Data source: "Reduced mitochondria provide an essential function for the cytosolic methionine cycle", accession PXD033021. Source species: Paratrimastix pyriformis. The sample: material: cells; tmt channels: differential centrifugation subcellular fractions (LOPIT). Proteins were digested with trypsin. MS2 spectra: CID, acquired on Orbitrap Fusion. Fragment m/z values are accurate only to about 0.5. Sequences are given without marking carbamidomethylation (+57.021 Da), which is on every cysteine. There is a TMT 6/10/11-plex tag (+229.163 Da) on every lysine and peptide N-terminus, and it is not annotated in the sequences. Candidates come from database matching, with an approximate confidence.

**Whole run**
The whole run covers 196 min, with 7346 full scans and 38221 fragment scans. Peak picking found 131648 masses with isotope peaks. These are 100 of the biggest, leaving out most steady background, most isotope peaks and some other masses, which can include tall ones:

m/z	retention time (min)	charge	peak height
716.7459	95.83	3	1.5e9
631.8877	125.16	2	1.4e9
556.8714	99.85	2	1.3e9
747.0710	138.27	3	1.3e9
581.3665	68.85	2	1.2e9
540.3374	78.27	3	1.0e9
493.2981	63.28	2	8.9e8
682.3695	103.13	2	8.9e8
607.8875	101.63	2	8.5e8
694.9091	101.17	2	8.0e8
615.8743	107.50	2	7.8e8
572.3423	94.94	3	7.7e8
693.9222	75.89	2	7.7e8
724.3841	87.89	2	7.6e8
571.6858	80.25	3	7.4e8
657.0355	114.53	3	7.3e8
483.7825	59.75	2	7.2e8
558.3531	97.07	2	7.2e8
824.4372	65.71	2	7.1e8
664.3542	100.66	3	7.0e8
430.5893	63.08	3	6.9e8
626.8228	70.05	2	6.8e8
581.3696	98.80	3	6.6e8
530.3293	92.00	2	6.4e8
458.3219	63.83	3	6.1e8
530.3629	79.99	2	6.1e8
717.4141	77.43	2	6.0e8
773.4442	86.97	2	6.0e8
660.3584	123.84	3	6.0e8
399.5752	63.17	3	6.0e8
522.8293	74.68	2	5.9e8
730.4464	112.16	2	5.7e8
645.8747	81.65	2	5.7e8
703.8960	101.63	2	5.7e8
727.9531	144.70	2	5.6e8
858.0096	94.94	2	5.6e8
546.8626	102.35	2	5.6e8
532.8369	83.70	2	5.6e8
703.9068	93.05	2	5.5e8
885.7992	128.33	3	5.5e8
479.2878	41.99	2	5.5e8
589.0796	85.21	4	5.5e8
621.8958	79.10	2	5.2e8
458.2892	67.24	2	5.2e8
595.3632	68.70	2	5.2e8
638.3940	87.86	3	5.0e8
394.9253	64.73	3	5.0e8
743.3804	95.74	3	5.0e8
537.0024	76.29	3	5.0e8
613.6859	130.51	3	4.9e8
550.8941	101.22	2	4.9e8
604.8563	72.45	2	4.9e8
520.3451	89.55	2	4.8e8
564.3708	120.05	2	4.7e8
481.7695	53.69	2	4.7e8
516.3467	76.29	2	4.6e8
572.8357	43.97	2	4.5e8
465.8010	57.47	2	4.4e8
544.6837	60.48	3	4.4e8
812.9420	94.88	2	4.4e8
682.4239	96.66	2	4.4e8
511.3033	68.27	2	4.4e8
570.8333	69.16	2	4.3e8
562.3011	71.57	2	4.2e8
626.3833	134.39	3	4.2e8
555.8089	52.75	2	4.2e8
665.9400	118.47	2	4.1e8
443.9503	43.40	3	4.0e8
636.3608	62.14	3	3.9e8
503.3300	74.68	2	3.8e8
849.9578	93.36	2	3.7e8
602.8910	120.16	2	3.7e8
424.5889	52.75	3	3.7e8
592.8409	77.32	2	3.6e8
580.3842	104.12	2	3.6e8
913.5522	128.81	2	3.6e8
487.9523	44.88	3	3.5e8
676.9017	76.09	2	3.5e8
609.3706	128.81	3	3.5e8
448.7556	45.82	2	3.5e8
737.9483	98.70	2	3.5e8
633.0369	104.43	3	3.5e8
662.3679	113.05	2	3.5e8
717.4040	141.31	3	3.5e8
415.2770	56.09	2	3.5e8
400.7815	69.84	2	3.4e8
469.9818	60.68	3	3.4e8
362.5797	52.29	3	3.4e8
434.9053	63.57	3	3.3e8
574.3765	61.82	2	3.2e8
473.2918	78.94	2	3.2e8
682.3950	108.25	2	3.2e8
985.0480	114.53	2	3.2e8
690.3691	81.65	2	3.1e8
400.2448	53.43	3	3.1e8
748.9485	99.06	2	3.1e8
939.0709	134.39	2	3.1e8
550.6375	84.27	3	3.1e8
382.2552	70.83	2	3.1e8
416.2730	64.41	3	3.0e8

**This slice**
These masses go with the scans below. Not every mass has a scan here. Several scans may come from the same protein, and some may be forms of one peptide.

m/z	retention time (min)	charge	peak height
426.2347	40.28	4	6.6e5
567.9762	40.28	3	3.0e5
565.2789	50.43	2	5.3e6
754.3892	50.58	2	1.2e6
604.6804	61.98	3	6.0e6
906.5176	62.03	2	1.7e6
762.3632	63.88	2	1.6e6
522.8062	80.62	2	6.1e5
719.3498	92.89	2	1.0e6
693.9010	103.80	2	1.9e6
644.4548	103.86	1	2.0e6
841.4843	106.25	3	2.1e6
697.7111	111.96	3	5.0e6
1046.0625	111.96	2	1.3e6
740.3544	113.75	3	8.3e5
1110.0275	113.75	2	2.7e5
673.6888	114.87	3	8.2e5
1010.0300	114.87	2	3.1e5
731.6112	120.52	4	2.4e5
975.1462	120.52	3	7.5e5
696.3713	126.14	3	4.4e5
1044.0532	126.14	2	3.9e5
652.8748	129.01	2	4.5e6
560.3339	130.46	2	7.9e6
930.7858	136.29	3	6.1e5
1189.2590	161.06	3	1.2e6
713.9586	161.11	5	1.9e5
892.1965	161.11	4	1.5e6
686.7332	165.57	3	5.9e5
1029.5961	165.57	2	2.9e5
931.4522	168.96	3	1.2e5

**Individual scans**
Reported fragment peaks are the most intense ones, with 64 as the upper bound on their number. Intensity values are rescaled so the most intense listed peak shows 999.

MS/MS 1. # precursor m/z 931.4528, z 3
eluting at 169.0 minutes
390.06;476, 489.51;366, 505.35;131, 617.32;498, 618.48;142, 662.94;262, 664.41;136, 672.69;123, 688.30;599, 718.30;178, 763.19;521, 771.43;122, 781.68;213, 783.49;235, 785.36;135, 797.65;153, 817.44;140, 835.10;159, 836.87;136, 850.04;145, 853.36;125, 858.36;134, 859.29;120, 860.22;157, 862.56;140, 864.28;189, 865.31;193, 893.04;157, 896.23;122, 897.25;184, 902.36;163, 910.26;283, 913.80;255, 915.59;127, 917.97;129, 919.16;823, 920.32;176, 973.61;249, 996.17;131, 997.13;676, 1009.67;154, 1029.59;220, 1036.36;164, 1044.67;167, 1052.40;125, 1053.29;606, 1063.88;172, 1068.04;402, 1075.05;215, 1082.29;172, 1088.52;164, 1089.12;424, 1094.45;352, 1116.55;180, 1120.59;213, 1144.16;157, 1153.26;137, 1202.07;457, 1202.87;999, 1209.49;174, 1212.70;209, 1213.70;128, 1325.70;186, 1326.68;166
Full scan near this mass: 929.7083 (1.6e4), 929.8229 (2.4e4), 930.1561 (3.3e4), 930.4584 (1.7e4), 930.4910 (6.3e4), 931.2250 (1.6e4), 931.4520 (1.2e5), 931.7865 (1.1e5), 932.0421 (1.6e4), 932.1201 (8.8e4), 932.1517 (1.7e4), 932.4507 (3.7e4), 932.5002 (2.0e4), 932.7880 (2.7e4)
Annotation: 390.06: y3, 489.51: y4, 617.32: y5, 688.30: y6, 858.36: y8, 973.61: y9, 1120.59: y10, 902.36: b7, 1212.70: b9, 1325.70: b10, 771.43: b12++, 836.87: b13++, 1053.29: b17++, 1088.52: b18++, 1202.07: b20++, 783.49: y7-H2O, 618.48: y5 M+1, 1213.70: b9 M+1, 1326.68: b10 M+1
Assignment: GAAEESQYFLSEMFDGLAQVQSR 0.99

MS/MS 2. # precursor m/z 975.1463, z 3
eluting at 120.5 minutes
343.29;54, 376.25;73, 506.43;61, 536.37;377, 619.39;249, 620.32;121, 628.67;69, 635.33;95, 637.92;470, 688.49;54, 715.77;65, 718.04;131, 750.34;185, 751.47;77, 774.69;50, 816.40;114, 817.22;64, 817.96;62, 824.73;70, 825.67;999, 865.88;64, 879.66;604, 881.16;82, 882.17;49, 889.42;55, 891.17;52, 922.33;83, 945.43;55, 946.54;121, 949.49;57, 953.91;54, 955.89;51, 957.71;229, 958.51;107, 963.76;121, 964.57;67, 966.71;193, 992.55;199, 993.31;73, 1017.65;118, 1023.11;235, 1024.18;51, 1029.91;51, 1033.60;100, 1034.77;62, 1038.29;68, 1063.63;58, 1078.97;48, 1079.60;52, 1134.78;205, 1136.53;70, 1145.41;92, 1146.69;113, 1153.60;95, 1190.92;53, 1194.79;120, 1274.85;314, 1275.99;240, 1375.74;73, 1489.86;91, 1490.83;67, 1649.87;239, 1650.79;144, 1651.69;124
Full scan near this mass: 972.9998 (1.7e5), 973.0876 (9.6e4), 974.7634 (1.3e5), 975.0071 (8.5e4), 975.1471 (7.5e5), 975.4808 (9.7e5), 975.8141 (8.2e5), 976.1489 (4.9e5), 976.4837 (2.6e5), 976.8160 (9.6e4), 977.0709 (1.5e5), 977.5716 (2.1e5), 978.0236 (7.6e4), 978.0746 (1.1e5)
Annotation: 376.25: y1, 536.37: y2, 635.33: y3, 750.34: y4, 879.66: y5, 992.55: y6, 1063.63: y7, 637.92: y9++, 718.04: y10++, 889.42: y13++, 953.91: y14++, 343.29: b1, 506.43: b2, 619.39: b3, 946.54: b6, 1017.65: b7, 1146.69: b8, 1375.74: b10, 1489.86: b11, 1649.87: b12, 825.67: b12++, 966.71: b15++, 1023.11: b16++, 1145.41: b18++, 1194.79: b19++, 816.40: b12-H2O++, 957.71: b15-H2O++, 1274.85: y9 or b20++, 620.32: b3 M+1, 751.47: y4 M+1, 1490.83: b11 M+1, 1650.79: b12 M+1
Assignment: IYIPTEAENDNCPNAIEDVCK 0.99

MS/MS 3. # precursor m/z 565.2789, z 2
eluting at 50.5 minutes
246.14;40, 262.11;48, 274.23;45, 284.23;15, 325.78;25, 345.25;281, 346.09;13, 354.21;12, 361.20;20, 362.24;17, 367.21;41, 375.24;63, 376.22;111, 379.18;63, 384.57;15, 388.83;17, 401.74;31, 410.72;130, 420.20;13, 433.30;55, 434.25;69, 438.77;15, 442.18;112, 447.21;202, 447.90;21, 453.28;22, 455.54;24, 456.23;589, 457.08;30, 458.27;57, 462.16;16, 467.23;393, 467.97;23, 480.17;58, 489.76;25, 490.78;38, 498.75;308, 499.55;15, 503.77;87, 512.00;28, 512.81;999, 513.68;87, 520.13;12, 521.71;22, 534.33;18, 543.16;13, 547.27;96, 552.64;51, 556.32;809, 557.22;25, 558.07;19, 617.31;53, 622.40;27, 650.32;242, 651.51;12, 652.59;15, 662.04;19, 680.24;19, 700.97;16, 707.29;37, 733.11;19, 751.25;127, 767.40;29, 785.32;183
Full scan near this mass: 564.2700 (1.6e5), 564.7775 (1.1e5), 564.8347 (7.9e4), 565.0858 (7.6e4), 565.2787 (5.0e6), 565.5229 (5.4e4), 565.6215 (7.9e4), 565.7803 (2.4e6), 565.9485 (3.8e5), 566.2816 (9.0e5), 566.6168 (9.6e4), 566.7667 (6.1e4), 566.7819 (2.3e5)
Annotation: 379.18: y3, 480.17: y4, 617.31: y5, 785.32: y7, 345.25: b1, 442.18: b2, 650.32: b4, 751.25: b5, 376.22: b5++, 456.23: b6++, 512.81: b7++, 361.20: y3-H2O, 767.40: y7-H2O, 556.32: prec-H2O++, 651.51: b4 M+1
Assignment: DPAHTCLS 0.99

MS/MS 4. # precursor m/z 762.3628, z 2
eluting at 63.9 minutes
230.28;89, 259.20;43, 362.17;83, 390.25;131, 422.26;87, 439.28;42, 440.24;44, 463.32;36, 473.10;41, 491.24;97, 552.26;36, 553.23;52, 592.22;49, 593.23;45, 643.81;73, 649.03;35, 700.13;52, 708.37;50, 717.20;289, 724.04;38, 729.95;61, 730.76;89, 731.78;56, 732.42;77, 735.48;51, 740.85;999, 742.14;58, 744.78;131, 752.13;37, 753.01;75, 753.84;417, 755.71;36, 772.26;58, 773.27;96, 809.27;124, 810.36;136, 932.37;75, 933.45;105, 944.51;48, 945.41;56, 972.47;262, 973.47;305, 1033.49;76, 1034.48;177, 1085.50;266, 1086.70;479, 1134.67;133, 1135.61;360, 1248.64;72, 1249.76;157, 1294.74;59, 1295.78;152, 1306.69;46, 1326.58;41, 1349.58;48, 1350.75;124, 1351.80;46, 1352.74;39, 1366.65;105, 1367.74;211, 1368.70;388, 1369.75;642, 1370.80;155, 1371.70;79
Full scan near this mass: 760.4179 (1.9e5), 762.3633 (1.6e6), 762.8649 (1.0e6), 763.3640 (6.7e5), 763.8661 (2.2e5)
Annotation: 439.28: y3, 552.26: y4, 932.37: y7, 1033.49: y8, 1134.67: y9, 390.25: b1, 491.24: b2, 592.22: b3, 809.27: b5, 972.47: b6, 1085.50: b7, 1248.64: b8, 1349.58: b9, 259.20: y2-NH3, 422.26: y3-NH3, 362.17: a1, 463.32: a2, 944.51: a6, 753.84: prec-H2O++
Assignment: CTTCGYIYTR 0.99

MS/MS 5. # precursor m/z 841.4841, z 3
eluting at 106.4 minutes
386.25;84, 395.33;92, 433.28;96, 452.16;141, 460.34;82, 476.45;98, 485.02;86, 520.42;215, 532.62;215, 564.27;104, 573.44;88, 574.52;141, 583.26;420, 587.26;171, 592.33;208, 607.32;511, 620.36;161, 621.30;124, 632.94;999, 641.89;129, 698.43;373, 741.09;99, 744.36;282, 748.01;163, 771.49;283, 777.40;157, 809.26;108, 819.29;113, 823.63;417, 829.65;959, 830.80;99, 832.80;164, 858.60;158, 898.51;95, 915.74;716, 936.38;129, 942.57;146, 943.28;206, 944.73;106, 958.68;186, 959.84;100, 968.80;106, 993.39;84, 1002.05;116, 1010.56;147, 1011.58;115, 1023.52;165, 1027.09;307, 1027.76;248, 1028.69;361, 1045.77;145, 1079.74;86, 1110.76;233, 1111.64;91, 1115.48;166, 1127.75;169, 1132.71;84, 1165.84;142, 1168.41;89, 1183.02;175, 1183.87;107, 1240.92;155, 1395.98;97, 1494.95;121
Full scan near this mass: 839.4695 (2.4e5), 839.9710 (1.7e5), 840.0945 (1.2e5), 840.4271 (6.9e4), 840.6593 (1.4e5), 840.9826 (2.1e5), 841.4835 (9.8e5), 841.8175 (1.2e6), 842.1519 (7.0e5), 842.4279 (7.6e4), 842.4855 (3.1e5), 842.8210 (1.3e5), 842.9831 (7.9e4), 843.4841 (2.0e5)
Annotation: 433.28: y2, 520.42: y3, 607.32: y4, 744.36: y5, 858.60: y6, 915.74: y7, 1028.69: y8, 1127.75: y9, 1240.92: y10, 777.40: y13++, 968.80: y17++, 386.25: b2, 587.26: b4, 771.49: b6, 592.33: b10++, 641.89: b11++, 1395.98: b12, 698.43: b12++, 1494.95: b13, 748.01: b13++, 958.68: b17++, 1002.05: b18++, 1045.77: b19++, 898.51: y7-NH3, 1010.56: y8-H2O, 583.26: b10-H2O++, 632.94: b11-H2O++, 1011.58: y8-H2O M+1
Assignment: GVNSPSPTITVLVLGNHSSGK 0.99

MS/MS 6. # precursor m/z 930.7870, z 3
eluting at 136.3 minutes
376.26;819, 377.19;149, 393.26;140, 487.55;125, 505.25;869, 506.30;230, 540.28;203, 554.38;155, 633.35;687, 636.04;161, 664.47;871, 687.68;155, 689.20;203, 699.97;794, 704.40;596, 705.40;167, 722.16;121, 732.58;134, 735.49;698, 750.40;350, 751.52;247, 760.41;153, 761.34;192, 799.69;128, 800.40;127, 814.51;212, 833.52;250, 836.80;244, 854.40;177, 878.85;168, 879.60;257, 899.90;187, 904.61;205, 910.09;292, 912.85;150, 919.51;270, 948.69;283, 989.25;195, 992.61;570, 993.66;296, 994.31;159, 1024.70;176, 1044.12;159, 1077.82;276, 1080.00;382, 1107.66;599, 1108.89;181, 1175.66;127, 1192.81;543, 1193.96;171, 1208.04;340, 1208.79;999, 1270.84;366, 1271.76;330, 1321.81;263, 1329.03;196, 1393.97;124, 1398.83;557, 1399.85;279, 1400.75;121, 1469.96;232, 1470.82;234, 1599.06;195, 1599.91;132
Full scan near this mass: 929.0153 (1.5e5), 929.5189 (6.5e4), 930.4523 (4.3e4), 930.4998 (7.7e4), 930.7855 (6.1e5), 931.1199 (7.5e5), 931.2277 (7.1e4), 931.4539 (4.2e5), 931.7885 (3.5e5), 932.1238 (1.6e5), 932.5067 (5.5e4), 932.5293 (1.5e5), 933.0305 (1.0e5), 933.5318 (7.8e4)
Annotation: 376.26: y1, 505.25: y2, 633.35: y3, 704.40: y4, 833.52: y5, 948.69: y6, 1192.81: y8, 1321.81: y9, 761.34: y12++, 899.90: y14++, 393.26: b1, 540.28: b2, 750.40: b4, 879.60: b5, 992.61: b6, 1107.66: b7, 1270.84: b8, 664.47: b9++, 1398.83: b10, 699.97: b10++, 1469.96: b11, 735.49: b11++, 1599.06: b12, 1044.12: b16++, 1208.04: b19++, 1175.66: y8-NH3, 732.58: y11++ or b4-H2O, 1077.82: y17++ or y7, 377.19: y1 M+1, 506.30: y2 M+1, 705.40: y4 M+1, 993.66: b6 M+1, 1193.96: y8 M+1, 1271.76: b8 M+1, 1399.85: b10 M+1, 1470.82: b11 M+1, 1599.91: b12 M+1
Assignment: YFPIEIDYGAAEDEDEAQEK 0.99

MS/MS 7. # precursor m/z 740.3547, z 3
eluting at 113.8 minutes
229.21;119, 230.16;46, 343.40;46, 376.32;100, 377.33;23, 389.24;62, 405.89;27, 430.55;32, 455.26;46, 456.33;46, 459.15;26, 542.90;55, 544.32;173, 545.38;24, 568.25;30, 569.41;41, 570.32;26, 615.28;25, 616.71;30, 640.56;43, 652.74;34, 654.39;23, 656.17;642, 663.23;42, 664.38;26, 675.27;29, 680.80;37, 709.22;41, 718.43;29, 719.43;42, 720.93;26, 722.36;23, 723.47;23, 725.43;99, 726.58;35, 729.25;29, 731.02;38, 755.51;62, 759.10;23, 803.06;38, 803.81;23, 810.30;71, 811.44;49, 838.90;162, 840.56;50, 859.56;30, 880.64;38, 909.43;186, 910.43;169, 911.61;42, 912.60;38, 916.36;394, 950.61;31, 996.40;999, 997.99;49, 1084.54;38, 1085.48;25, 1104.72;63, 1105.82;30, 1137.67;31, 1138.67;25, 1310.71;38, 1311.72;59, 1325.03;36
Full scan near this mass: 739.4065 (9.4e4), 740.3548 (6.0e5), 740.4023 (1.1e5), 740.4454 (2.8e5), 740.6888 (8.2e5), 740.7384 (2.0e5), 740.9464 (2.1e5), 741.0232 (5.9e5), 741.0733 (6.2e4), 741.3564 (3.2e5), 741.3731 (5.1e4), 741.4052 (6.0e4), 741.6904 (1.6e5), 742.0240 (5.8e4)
Annotation: 229.21: y2, 389.24: y3, 1084.54: y9, 542.90: y9++, 1310.71: y11, 656.17: y11++, 663.23: b4, 810.30: b5, 909.43: b6, 568.25: b8++, 880.64: b13++, 916.36: b14++, 996.40: b15++, 1085.48: y9 M+1
Assignment: GCSEFVPEPVQHYACPL 0.90

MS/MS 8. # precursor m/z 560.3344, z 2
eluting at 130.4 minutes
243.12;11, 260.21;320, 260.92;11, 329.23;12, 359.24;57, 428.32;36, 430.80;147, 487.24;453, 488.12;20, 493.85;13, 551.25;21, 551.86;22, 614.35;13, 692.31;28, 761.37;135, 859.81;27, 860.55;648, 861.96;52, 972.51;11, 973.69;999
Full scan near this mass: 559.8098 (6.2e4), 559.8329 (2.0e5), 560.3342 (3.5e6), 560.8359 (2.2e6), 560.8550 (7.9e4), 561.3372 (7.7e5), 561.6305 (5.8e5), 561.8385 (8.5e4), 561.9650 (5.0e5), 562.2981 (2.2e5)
Annotation: 260.21: y2, 359.24: y3, 692.31: y6, 329.23: b1, 428.32: b2, 614.35: b4, 761.37: b5, 860.55: b6, 973.69: b7, 243.12: y2-NH3, 551.25: prec-H2O++
Assignment: VVEGFVIQ 0.99

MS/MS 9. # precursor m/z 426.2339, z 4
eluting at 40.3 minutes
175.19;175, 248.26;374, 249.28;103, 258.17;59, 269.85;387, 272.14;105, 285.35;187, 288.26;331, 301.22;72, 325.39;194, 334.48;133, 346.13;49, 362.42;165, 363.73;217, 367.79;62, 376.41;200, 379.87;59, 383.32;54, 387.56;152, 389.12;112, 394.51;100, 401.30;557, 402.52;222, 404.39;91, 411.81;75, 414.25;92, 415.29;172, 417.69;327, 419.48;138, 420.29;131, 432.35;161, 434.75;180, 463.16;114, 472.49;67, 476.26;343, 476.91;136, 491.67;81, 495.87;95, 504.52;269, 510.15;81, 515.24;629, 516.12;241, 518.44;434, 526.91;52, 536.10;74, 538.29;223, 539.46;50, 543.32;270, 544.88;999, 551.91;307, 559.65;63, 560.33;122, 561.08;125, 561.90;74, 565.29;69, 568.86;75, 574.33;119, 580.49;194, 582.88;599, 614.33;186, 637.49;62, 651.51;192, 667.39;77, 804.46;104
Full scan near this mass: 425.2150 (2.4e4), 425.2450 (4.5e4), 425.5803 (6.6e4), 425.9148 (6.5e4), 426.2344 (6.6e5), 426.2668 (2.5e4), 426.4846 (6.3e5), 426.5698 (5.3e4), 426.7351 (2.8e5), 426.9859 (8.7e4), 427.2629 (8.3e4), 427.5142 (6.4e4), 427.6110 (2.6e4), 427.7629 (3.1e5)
Annotation: 175.19: y1, 288.26: y2, 401.30: y3, 538.29: y4, 269.85: y4++, 667.39: y5, 804.46: y6, 476.26: y7++, 544.88: y8++, 580.49: y9++, 387.56: y9+++, 301.22: b1, 415.29: b2, 543.32: b3, 614.33: b4, 376.41: b5++, 518.44: b7++, 582.88: b8++, 651.51: b9++, 383.32: y3-H2O, 515.24: a3, 539.46: y4 M+1
Assignment: ANQAHFHEHILR 0.99

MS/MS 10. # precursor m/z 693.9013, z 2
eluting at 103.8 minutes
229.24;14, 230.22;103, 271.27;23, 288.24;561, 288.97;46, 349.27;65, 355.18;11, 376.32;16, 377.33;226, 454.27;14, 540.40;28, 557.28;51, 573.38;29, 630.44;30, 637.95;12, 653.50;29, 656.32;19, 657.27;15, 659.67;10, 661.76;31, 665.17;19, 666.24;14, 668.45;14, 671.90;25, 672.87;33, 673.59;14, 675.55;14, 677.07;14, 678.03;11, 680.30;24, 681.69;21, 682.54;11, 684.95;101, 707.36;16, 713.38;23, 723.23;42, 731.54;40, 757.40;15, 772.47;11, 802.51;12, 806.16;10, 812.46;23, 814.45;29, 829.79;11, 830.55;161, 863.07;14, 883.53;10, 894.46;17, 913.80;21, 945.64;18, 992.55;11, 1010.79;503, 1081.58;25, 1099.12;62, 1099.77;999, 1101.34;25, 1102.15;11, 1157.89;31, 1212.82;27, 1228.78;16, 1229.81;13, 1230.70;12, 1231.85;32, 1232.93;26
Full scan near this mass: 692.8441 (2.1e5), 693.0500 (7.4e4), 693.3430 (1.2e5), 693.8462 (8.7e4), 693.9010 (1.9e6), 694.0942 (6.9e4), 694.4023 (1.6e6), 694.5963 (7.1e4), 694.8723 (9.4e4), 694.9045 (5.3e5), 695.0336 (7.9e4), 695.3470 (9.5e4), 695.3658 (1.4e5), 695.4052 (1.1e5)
Annotation: 288.24: y2, 557.28: y5, 814.45: y8, 1010.79: y10, 377.33: b1, 573.38: b3, 630.44: b4, 731.54: b5, 830.55: b6, 1099.77: b9, 1212.82: b10, 271.27: y2-NH3, 540.40: y5-NH3, 713.38: b5-H2O, 812.46: b6-H2O, 1081.58: b9-H2O, 349.27: a1, 684.95: prec-H2O++
Assignment: FPVGTVPGDIR 0.99

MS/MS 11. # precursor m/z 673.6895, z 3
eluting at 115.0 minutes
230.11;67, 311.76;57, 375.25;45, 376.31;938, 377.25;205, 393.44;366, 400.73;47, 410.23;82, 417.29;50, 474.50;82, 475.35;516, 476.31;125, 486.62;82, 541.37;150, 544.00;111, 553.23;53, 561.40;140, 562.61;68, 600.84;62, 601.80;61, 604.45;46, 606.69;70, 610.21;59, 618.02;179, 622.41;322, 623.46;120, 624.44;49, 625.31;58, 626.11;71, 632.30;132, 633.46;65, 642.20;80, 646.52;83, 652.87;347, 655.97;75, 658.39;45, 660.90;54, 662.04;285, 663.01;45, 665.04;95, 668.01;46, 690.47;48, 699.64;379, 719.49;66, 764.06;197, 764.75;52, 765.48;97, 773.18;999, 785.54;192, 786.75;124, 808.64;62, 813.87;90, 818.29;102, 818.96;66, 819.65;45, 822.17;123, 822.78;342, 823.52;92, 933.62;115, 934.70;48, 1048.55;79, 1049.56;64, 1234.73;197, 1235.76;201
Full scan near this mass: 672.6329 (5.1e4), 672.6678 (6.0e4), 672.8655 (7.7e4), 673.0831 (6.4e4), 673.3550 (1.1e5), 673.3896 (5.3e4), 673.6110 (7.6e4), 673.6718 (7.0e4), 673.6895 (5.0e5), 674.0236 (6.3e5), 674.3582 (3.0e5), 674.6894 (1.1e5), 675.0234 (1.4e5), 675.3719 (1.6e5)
Annotation: 376.31: y1, 475.35: y2, 622.41: y3, 311.76: y3++, 785.54: y4, 393.44: y4++, 544.00: y7++, 822.17: y13++, 561.40: b3, 632.30: b4, 719.49: b5, 933.62: b7, 1048.55: b8, 553.23: b9++, 1234.73: b10, 618.02: b10++, 699.64: b11++, 773.18: b12++, 822.78: b13++, 690.47: b11-H2O++, 764.06: b12-H2O++, 476.31: y2 M+1, 623.46: y3 M+1, 633.46: b4 M+1, 934.70: b7 M+1, 1049.56: b8 M+1
Assignment: FAIASVDDGEYM[Oxidation]VK 0.99

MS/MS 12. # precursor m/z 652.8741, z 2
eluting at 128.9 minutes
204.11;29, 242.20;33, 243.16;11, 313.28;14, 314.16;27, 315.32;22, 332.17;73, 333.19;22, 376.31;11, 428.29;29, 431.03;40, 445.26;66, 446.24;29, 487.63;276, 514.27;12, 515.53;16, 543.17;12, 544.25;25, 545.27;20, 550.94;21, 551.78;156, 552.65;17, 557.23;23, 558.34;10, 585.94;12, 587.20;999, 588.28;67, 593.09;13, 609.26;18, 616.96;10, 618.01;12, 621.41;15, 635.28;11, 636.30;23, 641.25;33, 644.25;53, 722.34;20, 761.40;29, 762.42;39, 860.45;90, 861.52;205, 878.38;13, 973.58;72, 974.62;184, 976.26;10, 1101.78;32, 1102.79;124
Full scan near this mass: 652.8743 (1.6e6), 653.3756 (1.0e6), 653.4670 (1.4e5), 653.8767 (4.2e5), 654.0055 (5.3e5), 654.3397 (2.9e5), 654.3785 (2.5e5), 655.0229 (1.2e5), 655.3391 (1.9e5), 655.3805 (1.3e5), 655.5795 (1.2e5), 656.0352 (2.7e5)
Relative to scan 8, the neutral mass is about 185.08 Da heavier. Shared peaks include scan 8's b2, b5, b6 and b7. Moved by the same mass: that scan's y2 to 445.26 (y4 here), y3 to 544.25 (y5 here).
Annotation: 204.11: y2, 332.17: y3, 445.26: y4, 544.25: y5, 428.29: b2, 557.23: b3, 761.40: b5, 860.45: b6, 973.58: b7, 1101.78: b8, 314.16: y3-H2O, 558.34: b3 M+1
Assignment: VVEGFVIQAN 0.90

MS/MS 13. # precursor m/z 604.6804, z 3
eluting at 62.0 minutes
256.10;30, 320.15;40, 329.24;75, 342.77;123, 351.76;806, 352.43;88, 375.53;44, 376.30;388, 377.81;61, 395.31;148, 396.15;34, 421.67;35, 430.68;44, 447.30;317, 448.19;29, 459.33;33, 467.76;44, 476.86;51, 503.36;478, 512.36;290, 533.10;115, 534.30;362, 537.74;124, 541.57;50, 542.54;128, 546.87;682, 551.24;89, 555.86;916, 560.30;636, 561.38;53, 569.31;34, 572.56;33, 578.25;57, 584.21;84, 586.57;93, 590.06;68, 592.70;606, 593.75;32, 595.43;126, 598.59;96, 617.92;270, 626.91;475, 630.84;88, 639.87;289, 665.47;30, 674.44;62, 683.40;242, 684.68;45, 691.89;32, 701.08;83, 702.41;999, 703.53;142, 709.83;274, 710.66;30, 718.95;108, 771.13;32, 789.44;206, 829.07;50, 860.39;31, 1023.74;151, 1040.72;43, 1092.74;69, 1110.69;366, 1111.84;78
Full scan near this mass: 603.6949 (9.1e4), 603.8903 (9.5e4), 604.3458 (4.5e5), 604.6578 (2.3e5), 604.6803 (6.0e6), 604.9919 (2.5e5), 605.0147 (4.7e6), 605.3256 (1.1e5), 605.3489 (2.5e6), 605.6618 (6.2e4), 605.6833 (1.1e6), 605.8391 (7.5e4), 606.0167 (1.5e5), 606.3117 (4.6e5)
Annotation: 376.30: y1, 447.30: y2, 534.30: y3, 702.41: y5, 351.76: y5++, 789.44: y6, 395.31: y6++, 860.39: y7, 430.68: y7++, 578.25: y10++, 626.91: y11++, 459.33: b3, 560.30: b4, 476.86: b8++, 512.36: b9++, 1110.69: b10, 555.86: b10++, 639.87: b12++, 683.40: b13++, 718.95: b14++, 569.31: y10-H2O++, 617.92: y11-H2O++, 467.76: b8-H2O++, 503.36: b9-H2O++, 546.87: b10-H2O++, 595.43: b11-H2O++, 630.84: b12-H2O++, 674.44: b13-H2O++, 709.83: b14-H2O++, 448.19: y2 M+1, 561.38: b4 M+1, 703.53: y5 M+1, 1111.84: b10 M+1
Assignment: SAATPPPTASPASAK 0.99

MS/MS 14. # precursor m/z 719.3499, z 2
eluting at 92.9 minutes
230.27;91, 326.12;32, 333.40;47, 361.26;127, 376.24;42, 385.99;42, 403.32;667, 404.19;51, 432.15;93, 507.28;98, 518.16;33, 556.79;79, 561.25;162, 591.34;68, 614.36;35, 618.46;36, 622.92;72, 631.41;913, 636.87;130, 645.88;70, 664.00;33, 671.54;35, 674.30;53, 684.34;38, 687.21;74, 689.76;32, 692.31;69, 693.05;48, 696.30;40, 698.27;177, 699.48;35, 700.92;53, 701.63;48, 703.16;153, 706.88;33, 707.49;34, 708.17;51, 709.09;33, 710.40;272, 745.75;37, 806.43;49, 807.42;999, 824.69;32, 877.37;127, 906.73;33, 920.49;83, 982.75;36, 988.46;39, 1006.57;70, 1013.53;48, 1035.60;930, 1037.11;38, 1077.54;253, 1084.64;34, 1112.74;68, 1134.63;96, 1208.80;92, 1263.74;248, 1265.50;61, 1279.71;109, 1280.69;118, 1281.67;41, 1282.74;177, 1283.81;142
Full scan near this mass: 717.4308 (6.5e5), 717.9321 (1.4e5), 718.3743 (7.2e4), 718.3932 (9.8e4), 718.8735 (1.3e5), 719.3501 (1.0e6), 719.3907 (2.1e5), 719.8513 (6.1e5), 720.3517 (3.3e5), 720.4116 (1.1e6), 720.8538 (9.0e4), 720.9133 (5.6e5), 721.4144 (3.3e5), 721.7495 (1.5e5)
Annotation: 403.32: y3, 518.16: y4, 631.41: y5, 877.37: y7, 1006.57: y8, 1077.54: y9, 361.26: b1, 432.15: b2, 561.25: b3, 692.31: b4, 807.42: b5, 920.49: b6, 1035.60: b7, 1134.63: b8, 1263.74: b9, 614.36: y5-NH3, 988.46: y8-H2O, 674.30: b4-H2O, 333.40: a1, 710.40: prec-H2O++, 404.19: y3 M+1
Assignment: MAEMDIDVER 0.99

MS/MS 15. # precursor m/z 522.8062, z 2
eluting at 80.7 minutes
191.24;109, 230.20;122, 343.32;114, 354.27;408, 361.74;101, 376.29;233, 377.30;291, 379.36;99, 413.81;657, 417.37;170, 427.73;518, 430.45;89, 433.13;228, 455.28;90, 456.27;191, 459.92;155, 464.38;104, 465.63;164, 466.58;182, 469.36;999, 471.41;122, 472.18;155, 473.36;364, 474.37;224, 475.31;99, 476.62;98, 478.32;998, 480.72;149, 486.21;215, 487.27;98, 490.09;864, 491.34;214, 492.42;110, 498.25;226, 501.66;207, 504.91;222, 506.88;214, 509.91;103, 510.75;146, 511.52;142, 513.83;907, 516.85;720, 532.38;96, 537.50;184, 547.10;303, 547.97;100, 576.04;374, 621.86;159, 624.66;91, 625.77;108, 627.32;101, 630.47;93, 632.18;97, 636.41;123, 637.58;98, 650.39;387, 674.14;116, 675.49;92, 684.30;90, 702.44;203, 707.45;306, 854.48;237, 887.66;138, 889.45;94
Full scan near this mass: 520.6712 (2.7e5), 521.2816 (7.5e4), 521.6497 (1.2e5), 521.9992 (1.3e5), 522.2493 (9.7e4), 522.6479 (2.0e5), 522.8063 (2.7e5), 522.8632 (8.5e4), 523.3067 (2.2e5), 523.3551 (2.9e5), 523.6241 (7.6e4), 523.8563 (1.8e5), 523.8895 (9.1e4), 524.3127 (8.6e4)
Annotation: no assignments
Assignment: no peptide assigned

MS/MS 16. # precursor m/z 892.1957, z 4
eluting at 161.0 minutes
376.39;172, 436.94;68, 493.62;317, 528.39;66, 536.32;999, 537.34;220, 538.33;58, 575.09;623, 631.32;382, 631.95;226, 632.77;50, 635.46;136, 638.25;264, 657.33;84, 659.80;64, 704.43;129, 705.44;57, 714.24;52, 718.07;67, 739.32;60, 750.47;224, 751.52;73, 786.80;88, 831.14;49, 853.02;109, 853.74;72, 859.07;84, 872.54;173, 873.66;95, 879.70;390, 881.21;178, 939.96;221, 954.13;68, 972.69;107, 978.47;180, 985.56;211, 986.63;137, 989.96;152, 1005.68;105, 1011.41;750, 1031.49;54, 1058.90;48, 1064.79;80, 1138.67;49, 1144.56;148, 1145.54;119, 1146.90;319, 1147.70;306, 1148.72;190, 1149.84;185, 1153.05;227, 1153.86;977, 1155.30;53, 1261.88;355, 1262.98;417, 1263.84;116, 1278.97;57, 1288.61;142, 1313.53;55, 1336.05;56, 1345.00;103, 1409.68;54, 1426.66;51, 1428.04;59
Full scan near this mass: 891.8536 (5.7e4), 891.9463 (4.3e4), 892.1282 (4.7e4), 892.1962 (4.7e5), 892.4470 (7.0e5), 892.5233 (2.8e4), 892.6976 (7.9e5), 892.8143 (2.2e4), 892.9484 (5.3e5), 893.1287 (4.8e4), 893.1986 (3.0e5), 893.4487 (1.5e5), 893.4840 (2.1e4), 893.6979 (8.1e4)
Compared with scan 2, the neutral mass is about 642.34 Da heavier. Shared peaks include that scan's y1, y2, y3, y4, y5, y10++ and y14++. Moved by the same mass, divided by the ion's charge: scan 2's b1 to 985.56 (b7 here), b3 to 1261.88 (b9 here), b12++ to 1146.90 (b18++ here).
Annotation: 376.39: y1, 536.32: y2, 635.46: y3, 750.47: y4, 879.70: y5, 718.07: y10++, 954.13: y14++, 1153.05: y18++, 704.43: b4, 872.54: b6, 985.56: b7, 493.62: b7++, 575.09: b8++, 1261.88: b9, 1146.90: b18++, 537.34: y2 M+1, 705.44: b4 M+1, 751.52: y4 M+1, 873.66: b6 M+1, 986.63: b7 M+1
Assignment: VFDLPAIYIPTEAENDNCPNAIEDVCK 0.99

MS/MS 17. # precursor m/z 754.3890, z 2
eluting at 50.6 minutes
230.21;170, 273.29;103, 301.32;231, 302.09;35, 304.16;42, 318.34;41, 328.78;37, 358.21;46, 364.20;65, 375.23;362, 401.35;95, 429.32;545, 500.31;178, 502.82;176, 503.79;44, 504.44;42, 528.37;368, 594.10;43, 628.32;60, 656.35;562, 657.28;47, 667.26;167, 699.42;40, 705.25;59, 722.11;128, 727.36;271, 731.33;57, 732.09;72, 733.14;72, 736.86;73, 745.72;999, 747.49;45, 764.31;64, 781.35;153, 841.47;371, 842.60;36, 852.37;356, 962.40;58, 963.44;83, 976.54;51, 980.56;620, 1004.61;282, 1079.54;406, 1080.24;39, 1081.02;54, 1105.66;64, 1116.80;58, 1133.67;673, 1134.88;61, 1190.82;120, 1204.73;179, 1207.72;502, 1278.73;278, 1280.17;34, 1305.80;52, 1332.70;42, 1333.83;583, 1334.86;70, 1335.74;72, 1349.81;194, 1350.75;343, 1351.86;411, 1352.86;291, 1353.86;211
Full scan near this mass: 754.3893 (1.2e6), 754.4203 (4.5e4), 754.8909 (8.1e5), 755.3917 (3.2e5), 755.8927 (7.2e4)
Annotation: no assignments
Assignment: not identified

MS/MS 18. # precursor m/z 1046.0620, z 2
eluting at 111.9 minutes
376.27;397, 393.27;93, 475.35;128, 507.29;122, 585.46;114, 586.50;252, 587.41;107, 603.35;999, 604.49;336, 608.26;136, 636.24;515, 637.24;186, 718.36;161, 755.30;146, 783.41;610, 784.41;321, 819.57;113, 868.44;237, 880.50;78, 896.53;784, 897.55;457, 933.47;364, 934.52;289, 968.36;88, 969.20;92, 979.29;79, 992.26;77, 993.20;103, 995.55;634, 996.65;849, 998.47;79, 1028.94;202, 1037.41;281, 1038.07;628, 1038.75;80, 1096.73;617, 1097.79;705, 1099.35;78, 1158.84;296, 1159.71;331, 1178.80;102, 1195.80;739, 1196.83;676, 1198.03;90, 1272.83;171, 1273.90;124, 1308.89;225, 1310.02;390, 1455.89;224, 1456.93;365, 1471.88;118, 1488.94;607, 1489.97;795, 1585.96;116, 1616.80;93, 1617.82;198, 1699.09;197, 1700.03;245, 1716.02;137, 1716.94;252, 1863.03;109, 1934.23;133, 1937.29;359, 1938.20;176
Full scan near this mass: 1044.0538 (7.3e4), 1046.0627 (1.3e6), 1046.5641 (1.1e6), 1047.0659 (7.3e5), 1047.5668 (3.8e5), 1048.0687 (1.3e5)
Annotation: 376.27: y1, 475.35: y2, 603.35: y3, 718.36: y4, 819.57: y5, 933.47: y6, 1096.73: y7, 1195.80: y8, 1308.89: y9, 1455.89: y10, 1699.09: y12, 393.27: b1, 507.29: b2, 636.24: b3, 783.41: b4, 896.53: b5, 995.55: b6, 1158.84: b7, 1272.83: b8, 1488.94: b10, 1616.80: b11, 1716.02: b12, 585.46: y3-H2O, 586.50: y3-NH3, 608.26: a3, 755.30: a4, 868.44: a5, 1037.41: prec-H2O++, 587.41: y3-NH3 M+1, 604.49: y3 M+1, 637.24: b3 M+1, 784.41: b4 M+1, 897.55: b5 M+1, 1196.83: y8 M+1, 1273.90: b8 M+1, 1700.03: y12 M+1
Assignment: YNEFIVYNTDQVK 0.99

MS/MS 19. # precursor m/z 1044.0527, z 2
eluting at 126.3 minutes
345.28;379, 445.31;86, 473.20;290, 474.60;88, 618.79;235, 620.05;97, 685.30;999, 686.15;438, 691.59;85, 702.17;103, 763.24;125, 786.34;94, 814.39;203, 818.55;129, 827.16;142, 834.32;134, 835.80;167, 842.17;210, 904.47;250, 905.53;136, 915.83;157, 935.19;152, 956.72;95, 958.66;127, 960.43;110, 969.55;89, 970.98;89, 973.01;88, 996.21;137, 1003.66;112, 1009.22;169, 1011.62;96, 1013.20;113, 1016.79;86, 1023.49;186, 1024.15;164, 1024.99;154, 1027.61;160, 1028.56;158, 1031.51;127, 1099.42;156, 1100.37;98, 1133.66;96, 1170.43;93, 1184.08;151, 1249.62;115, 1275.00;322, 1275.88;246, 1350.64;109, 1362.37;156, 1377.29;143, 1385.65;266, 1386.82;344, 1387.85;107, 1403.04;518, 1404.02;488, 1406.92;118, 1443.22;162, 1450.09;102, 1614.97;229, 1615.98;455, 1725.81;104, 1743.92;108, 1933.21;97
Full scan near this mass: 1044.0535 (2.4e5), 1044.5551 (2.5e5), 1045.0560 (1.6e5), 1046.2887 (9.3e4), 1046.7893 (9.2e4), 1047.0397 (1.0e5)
Annotation: 834.32: y8, 1275.00: y12, 1403.04: y13, 702.17: y13++, 1614.97: y15, 345.28: b1, 473.20: b2, 685.30: b4, 1023.49: b7, 445.31: a2, 686.15: b4 M+1, 1275.88: y12 M+1, 1404.02: y13 M+1
Assignment: DQPDQPITEAGILSFAR 0.90

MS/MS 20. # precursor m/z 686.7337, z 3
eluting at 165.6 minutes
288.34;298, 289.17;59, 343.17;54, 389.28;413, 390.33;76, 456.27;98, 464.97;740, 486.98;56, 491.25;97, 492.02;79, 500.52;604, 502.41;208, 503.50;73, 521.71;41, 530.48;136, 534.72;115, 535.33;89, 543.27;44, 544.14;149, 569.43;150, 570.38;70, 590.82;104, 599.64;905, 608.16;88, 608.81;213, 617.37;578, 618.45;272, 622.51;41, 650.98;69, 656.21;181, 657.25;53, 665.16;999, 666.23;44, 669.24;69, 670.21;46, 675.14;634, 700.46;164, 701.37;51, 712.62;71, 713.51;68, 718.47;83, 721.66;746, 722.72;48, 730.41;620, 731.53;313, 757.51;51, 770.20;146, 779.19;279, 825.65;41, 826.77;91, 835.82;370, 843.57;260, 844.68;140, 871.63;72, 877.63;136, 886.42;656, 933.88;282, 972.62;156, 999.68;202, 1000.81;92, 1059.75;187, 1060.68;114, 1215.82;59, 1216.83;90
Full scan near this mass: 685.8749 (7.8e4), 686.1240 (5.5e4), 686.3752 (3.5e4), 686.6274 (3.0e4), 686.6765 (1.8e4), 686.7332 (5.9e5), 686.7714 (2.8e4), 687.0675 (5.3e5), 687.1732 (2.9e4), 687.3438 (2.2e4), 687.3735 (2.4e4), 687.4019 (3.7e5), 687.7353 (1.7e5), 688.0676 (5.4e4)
Annotation: 288.34: y2, 389.28: y3, 502.41: y4, 617.37: y5, 730.41: y6, 843.57: y7, 972.62: y8, 486.98: y8++, 1059.75: y9, 530.48: y9++, 343.17: b1, 456.27: b2, 569.43: b3, 700.46: b4, 757.51: b5, 871.63: b6, 464.97: b7++, 999.68: b8, 500.52: b8++, 544.14: b9++, 1215.82: b10, 608.81: b10++, 665.16: b11++, 721.66: b12++, 779.19: b13++, 835.82: b14++, 886.42: b15++, 825.65: y7-H2O, 599.64: b10-H2O++, 770.20: b13-H2O++, 390.33: y3 M+1, 503.50: y4 M+1, 570.38: b3 M+1, 618.45: y5 M+1, 701.37: b4 M+1, 731.53: y6 M+1, 844.68: y7 M+1, 1000.81: b8 M+1, 1060.68: y9 M+1
Assignment: LILMGNGASELIDLTIR 0.99

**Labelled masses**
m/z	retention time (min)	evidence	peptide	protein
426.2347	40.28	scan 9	ANQAHFHEHILR	Methionyl-tRNA synthetase (A0ABQ8UIQ8)
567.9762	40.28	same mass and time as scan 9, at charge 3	ANQAHFHEHILR	Methionyl-tRNA synthetase (A0ABQ8UIQ8)
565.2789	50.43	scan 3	DPAHTCLS	G domain-containing protein (A0ABQ8UYD6)
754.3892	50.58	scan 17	unknown	-
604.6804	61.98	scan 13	SAATPPPTASPASAK	G domain-containing protein (A0ABQ8UYD6)
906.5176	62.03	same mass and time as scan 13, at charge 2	SAATPPPTASPASAK	G domain-containing protein (A0ABQ8UYD6)
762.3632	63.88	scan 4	CTTCGYIYTR	Methionyl-tRNA synthetase (A0ABQ8UIQ8)
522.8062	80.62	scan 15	unknown	-
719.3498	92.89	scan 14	MAEMDIDVER	Poly [ADP-ribose] polymerase (A0ABQ8UHS5)
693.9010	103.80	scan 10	FPVGTVPGDIR	Ubiquitin-like domain-containing protein (A0ABQ8UPV4)
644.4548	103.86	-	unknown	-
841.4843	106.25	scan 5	GVNSPSPTITVLVLGNHSSGK	G domain-containing protein (A0ABQ8UYD6)
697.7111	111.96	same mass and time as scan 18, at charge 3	YNEFIVYNTDQVK	Poly [ADP-ribose] polymerase (A0ABQ8UHS5)
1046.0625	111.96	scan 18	YNEFIVYNTDQVK	Poly [ADP-ribose] polymerase (A0ABQ8UHS5)
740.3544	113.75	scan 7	GCSEFVPEPVQHYACPL	G domain-containing protein (A0ABQ8UYD6)
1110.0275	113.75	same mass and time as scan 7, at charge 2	GCSEFVPEPVQHYACPL	G domain-containing protein (A0ABQ8UYD6)
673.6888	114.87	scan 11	FAIASVDDGEYM[Oxidation]VK	Histidinol-phosphate aminotransferase (A0ABQ8UK18)
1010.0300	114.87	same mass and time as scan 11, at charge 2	FAIASVDDGEYM[Oxidation]VK	Histidinol-phosphate aminotransferase (A0ABQ8UK18)
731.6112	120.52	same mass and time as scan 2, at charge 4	IYIPTEAENDNCPNAIEDVCK	G domain-containing protein (A0ABQ8UYD6)
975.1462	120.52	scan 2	IYIPTEAENDNCPNAIEDVCK	G domain-containing protein (A0ABQ8UYD6)
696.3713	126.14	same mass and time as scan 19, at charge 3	DQPDQPITEAGILSFAR	Ubiquitin-like domain-containing protein (A0ABQ8UPV4)
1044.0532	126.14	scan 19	DQPDQPITEAGILSFAR	Ubiquitin-like domain-containing protein (A0ABQ8UPV4)
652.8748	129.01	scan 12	VVEGFVIQAN	Methionyl-tRNA synthetase (A0ABQ8UIQ8)
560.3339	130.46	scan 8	VVEGFVIQ	Methionyl-tRNA synthetase (A0ABQ8UIQ8)
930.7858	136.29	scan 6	YFPIEIDYGAAEDEDEAQEK	Poly [ADP-ribose] polymerase (A0ABQ8UHS5)
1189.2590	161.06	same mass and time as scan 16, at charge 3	VFDLPAIYIPTEAENDNCPNAIEDVCK	G domain-containing protein (A0ABQ8UYD6)
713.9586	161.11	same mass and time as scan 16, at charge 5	VFDLPAIYIPTEAENDNCPNAIEDVCK	G domain-containing protein (A0ABQ8UYD6)
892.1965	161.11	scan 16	VFDLPAIYIPTEAENDNCPNAIEDVCK	G domain-containing protein (A0ABQ8UYD6)
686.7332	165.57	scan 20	LILMGNGASELIDLTIR	Histidinol-phosphate aminotransferase (A0ABQ8UK18)
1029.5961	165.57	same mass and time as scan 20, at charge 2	LILMGNGASELIDLTIR	Histidinol-phosphate aminotransferase (A0ABQ8UK18)
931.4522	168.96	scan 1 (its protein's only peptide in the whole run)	GAAEESQYFLSEMFDGLAQVQSR	C2H2-type domain-containing protein (A0ABQ8UFP3) (rests on one peptide)

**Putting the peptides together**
- Scans 2, 3, 5, 7, 13 and 16: 6 peptides of G domain-containing protein (PAPYR_382, A0ABQ8UYD6). These scans cover residues 37-51, 108-128, 302-328, 403-419 and 500-507 of its 507 residues.
- Scans 4, 8, 9 and 12: 4 peptides of Methionyl-tRNA synthetase (PAPYR_8011, A0ABQ8UIQ8). These scans cover residues 52-61 and 258-277 of its 295 residues.
- Scans 6, 14 and 18: 3 peptides of Poly [ADP-ribose] polymerase (PAPYR_5894, A0ABQ8UHS5). These scans cover residues 100-119, 156-165 and 515-527 of its 546 residues.
- Scans 10 and 19: 2 peptides of Ubiquitin-like domain-containing protein (PAPYR_2218, A0ABQ8UPV4). These scans cover residues 37-47 and 321-337 of its 585 residues.
- Scans 11 and 20: 2 peptides of Histidinol-phosphate aminotransferase (PAPYR_5272, A0ABQ8UK18). These scans cover residues 79-95 and 241-254 of its 370 residues.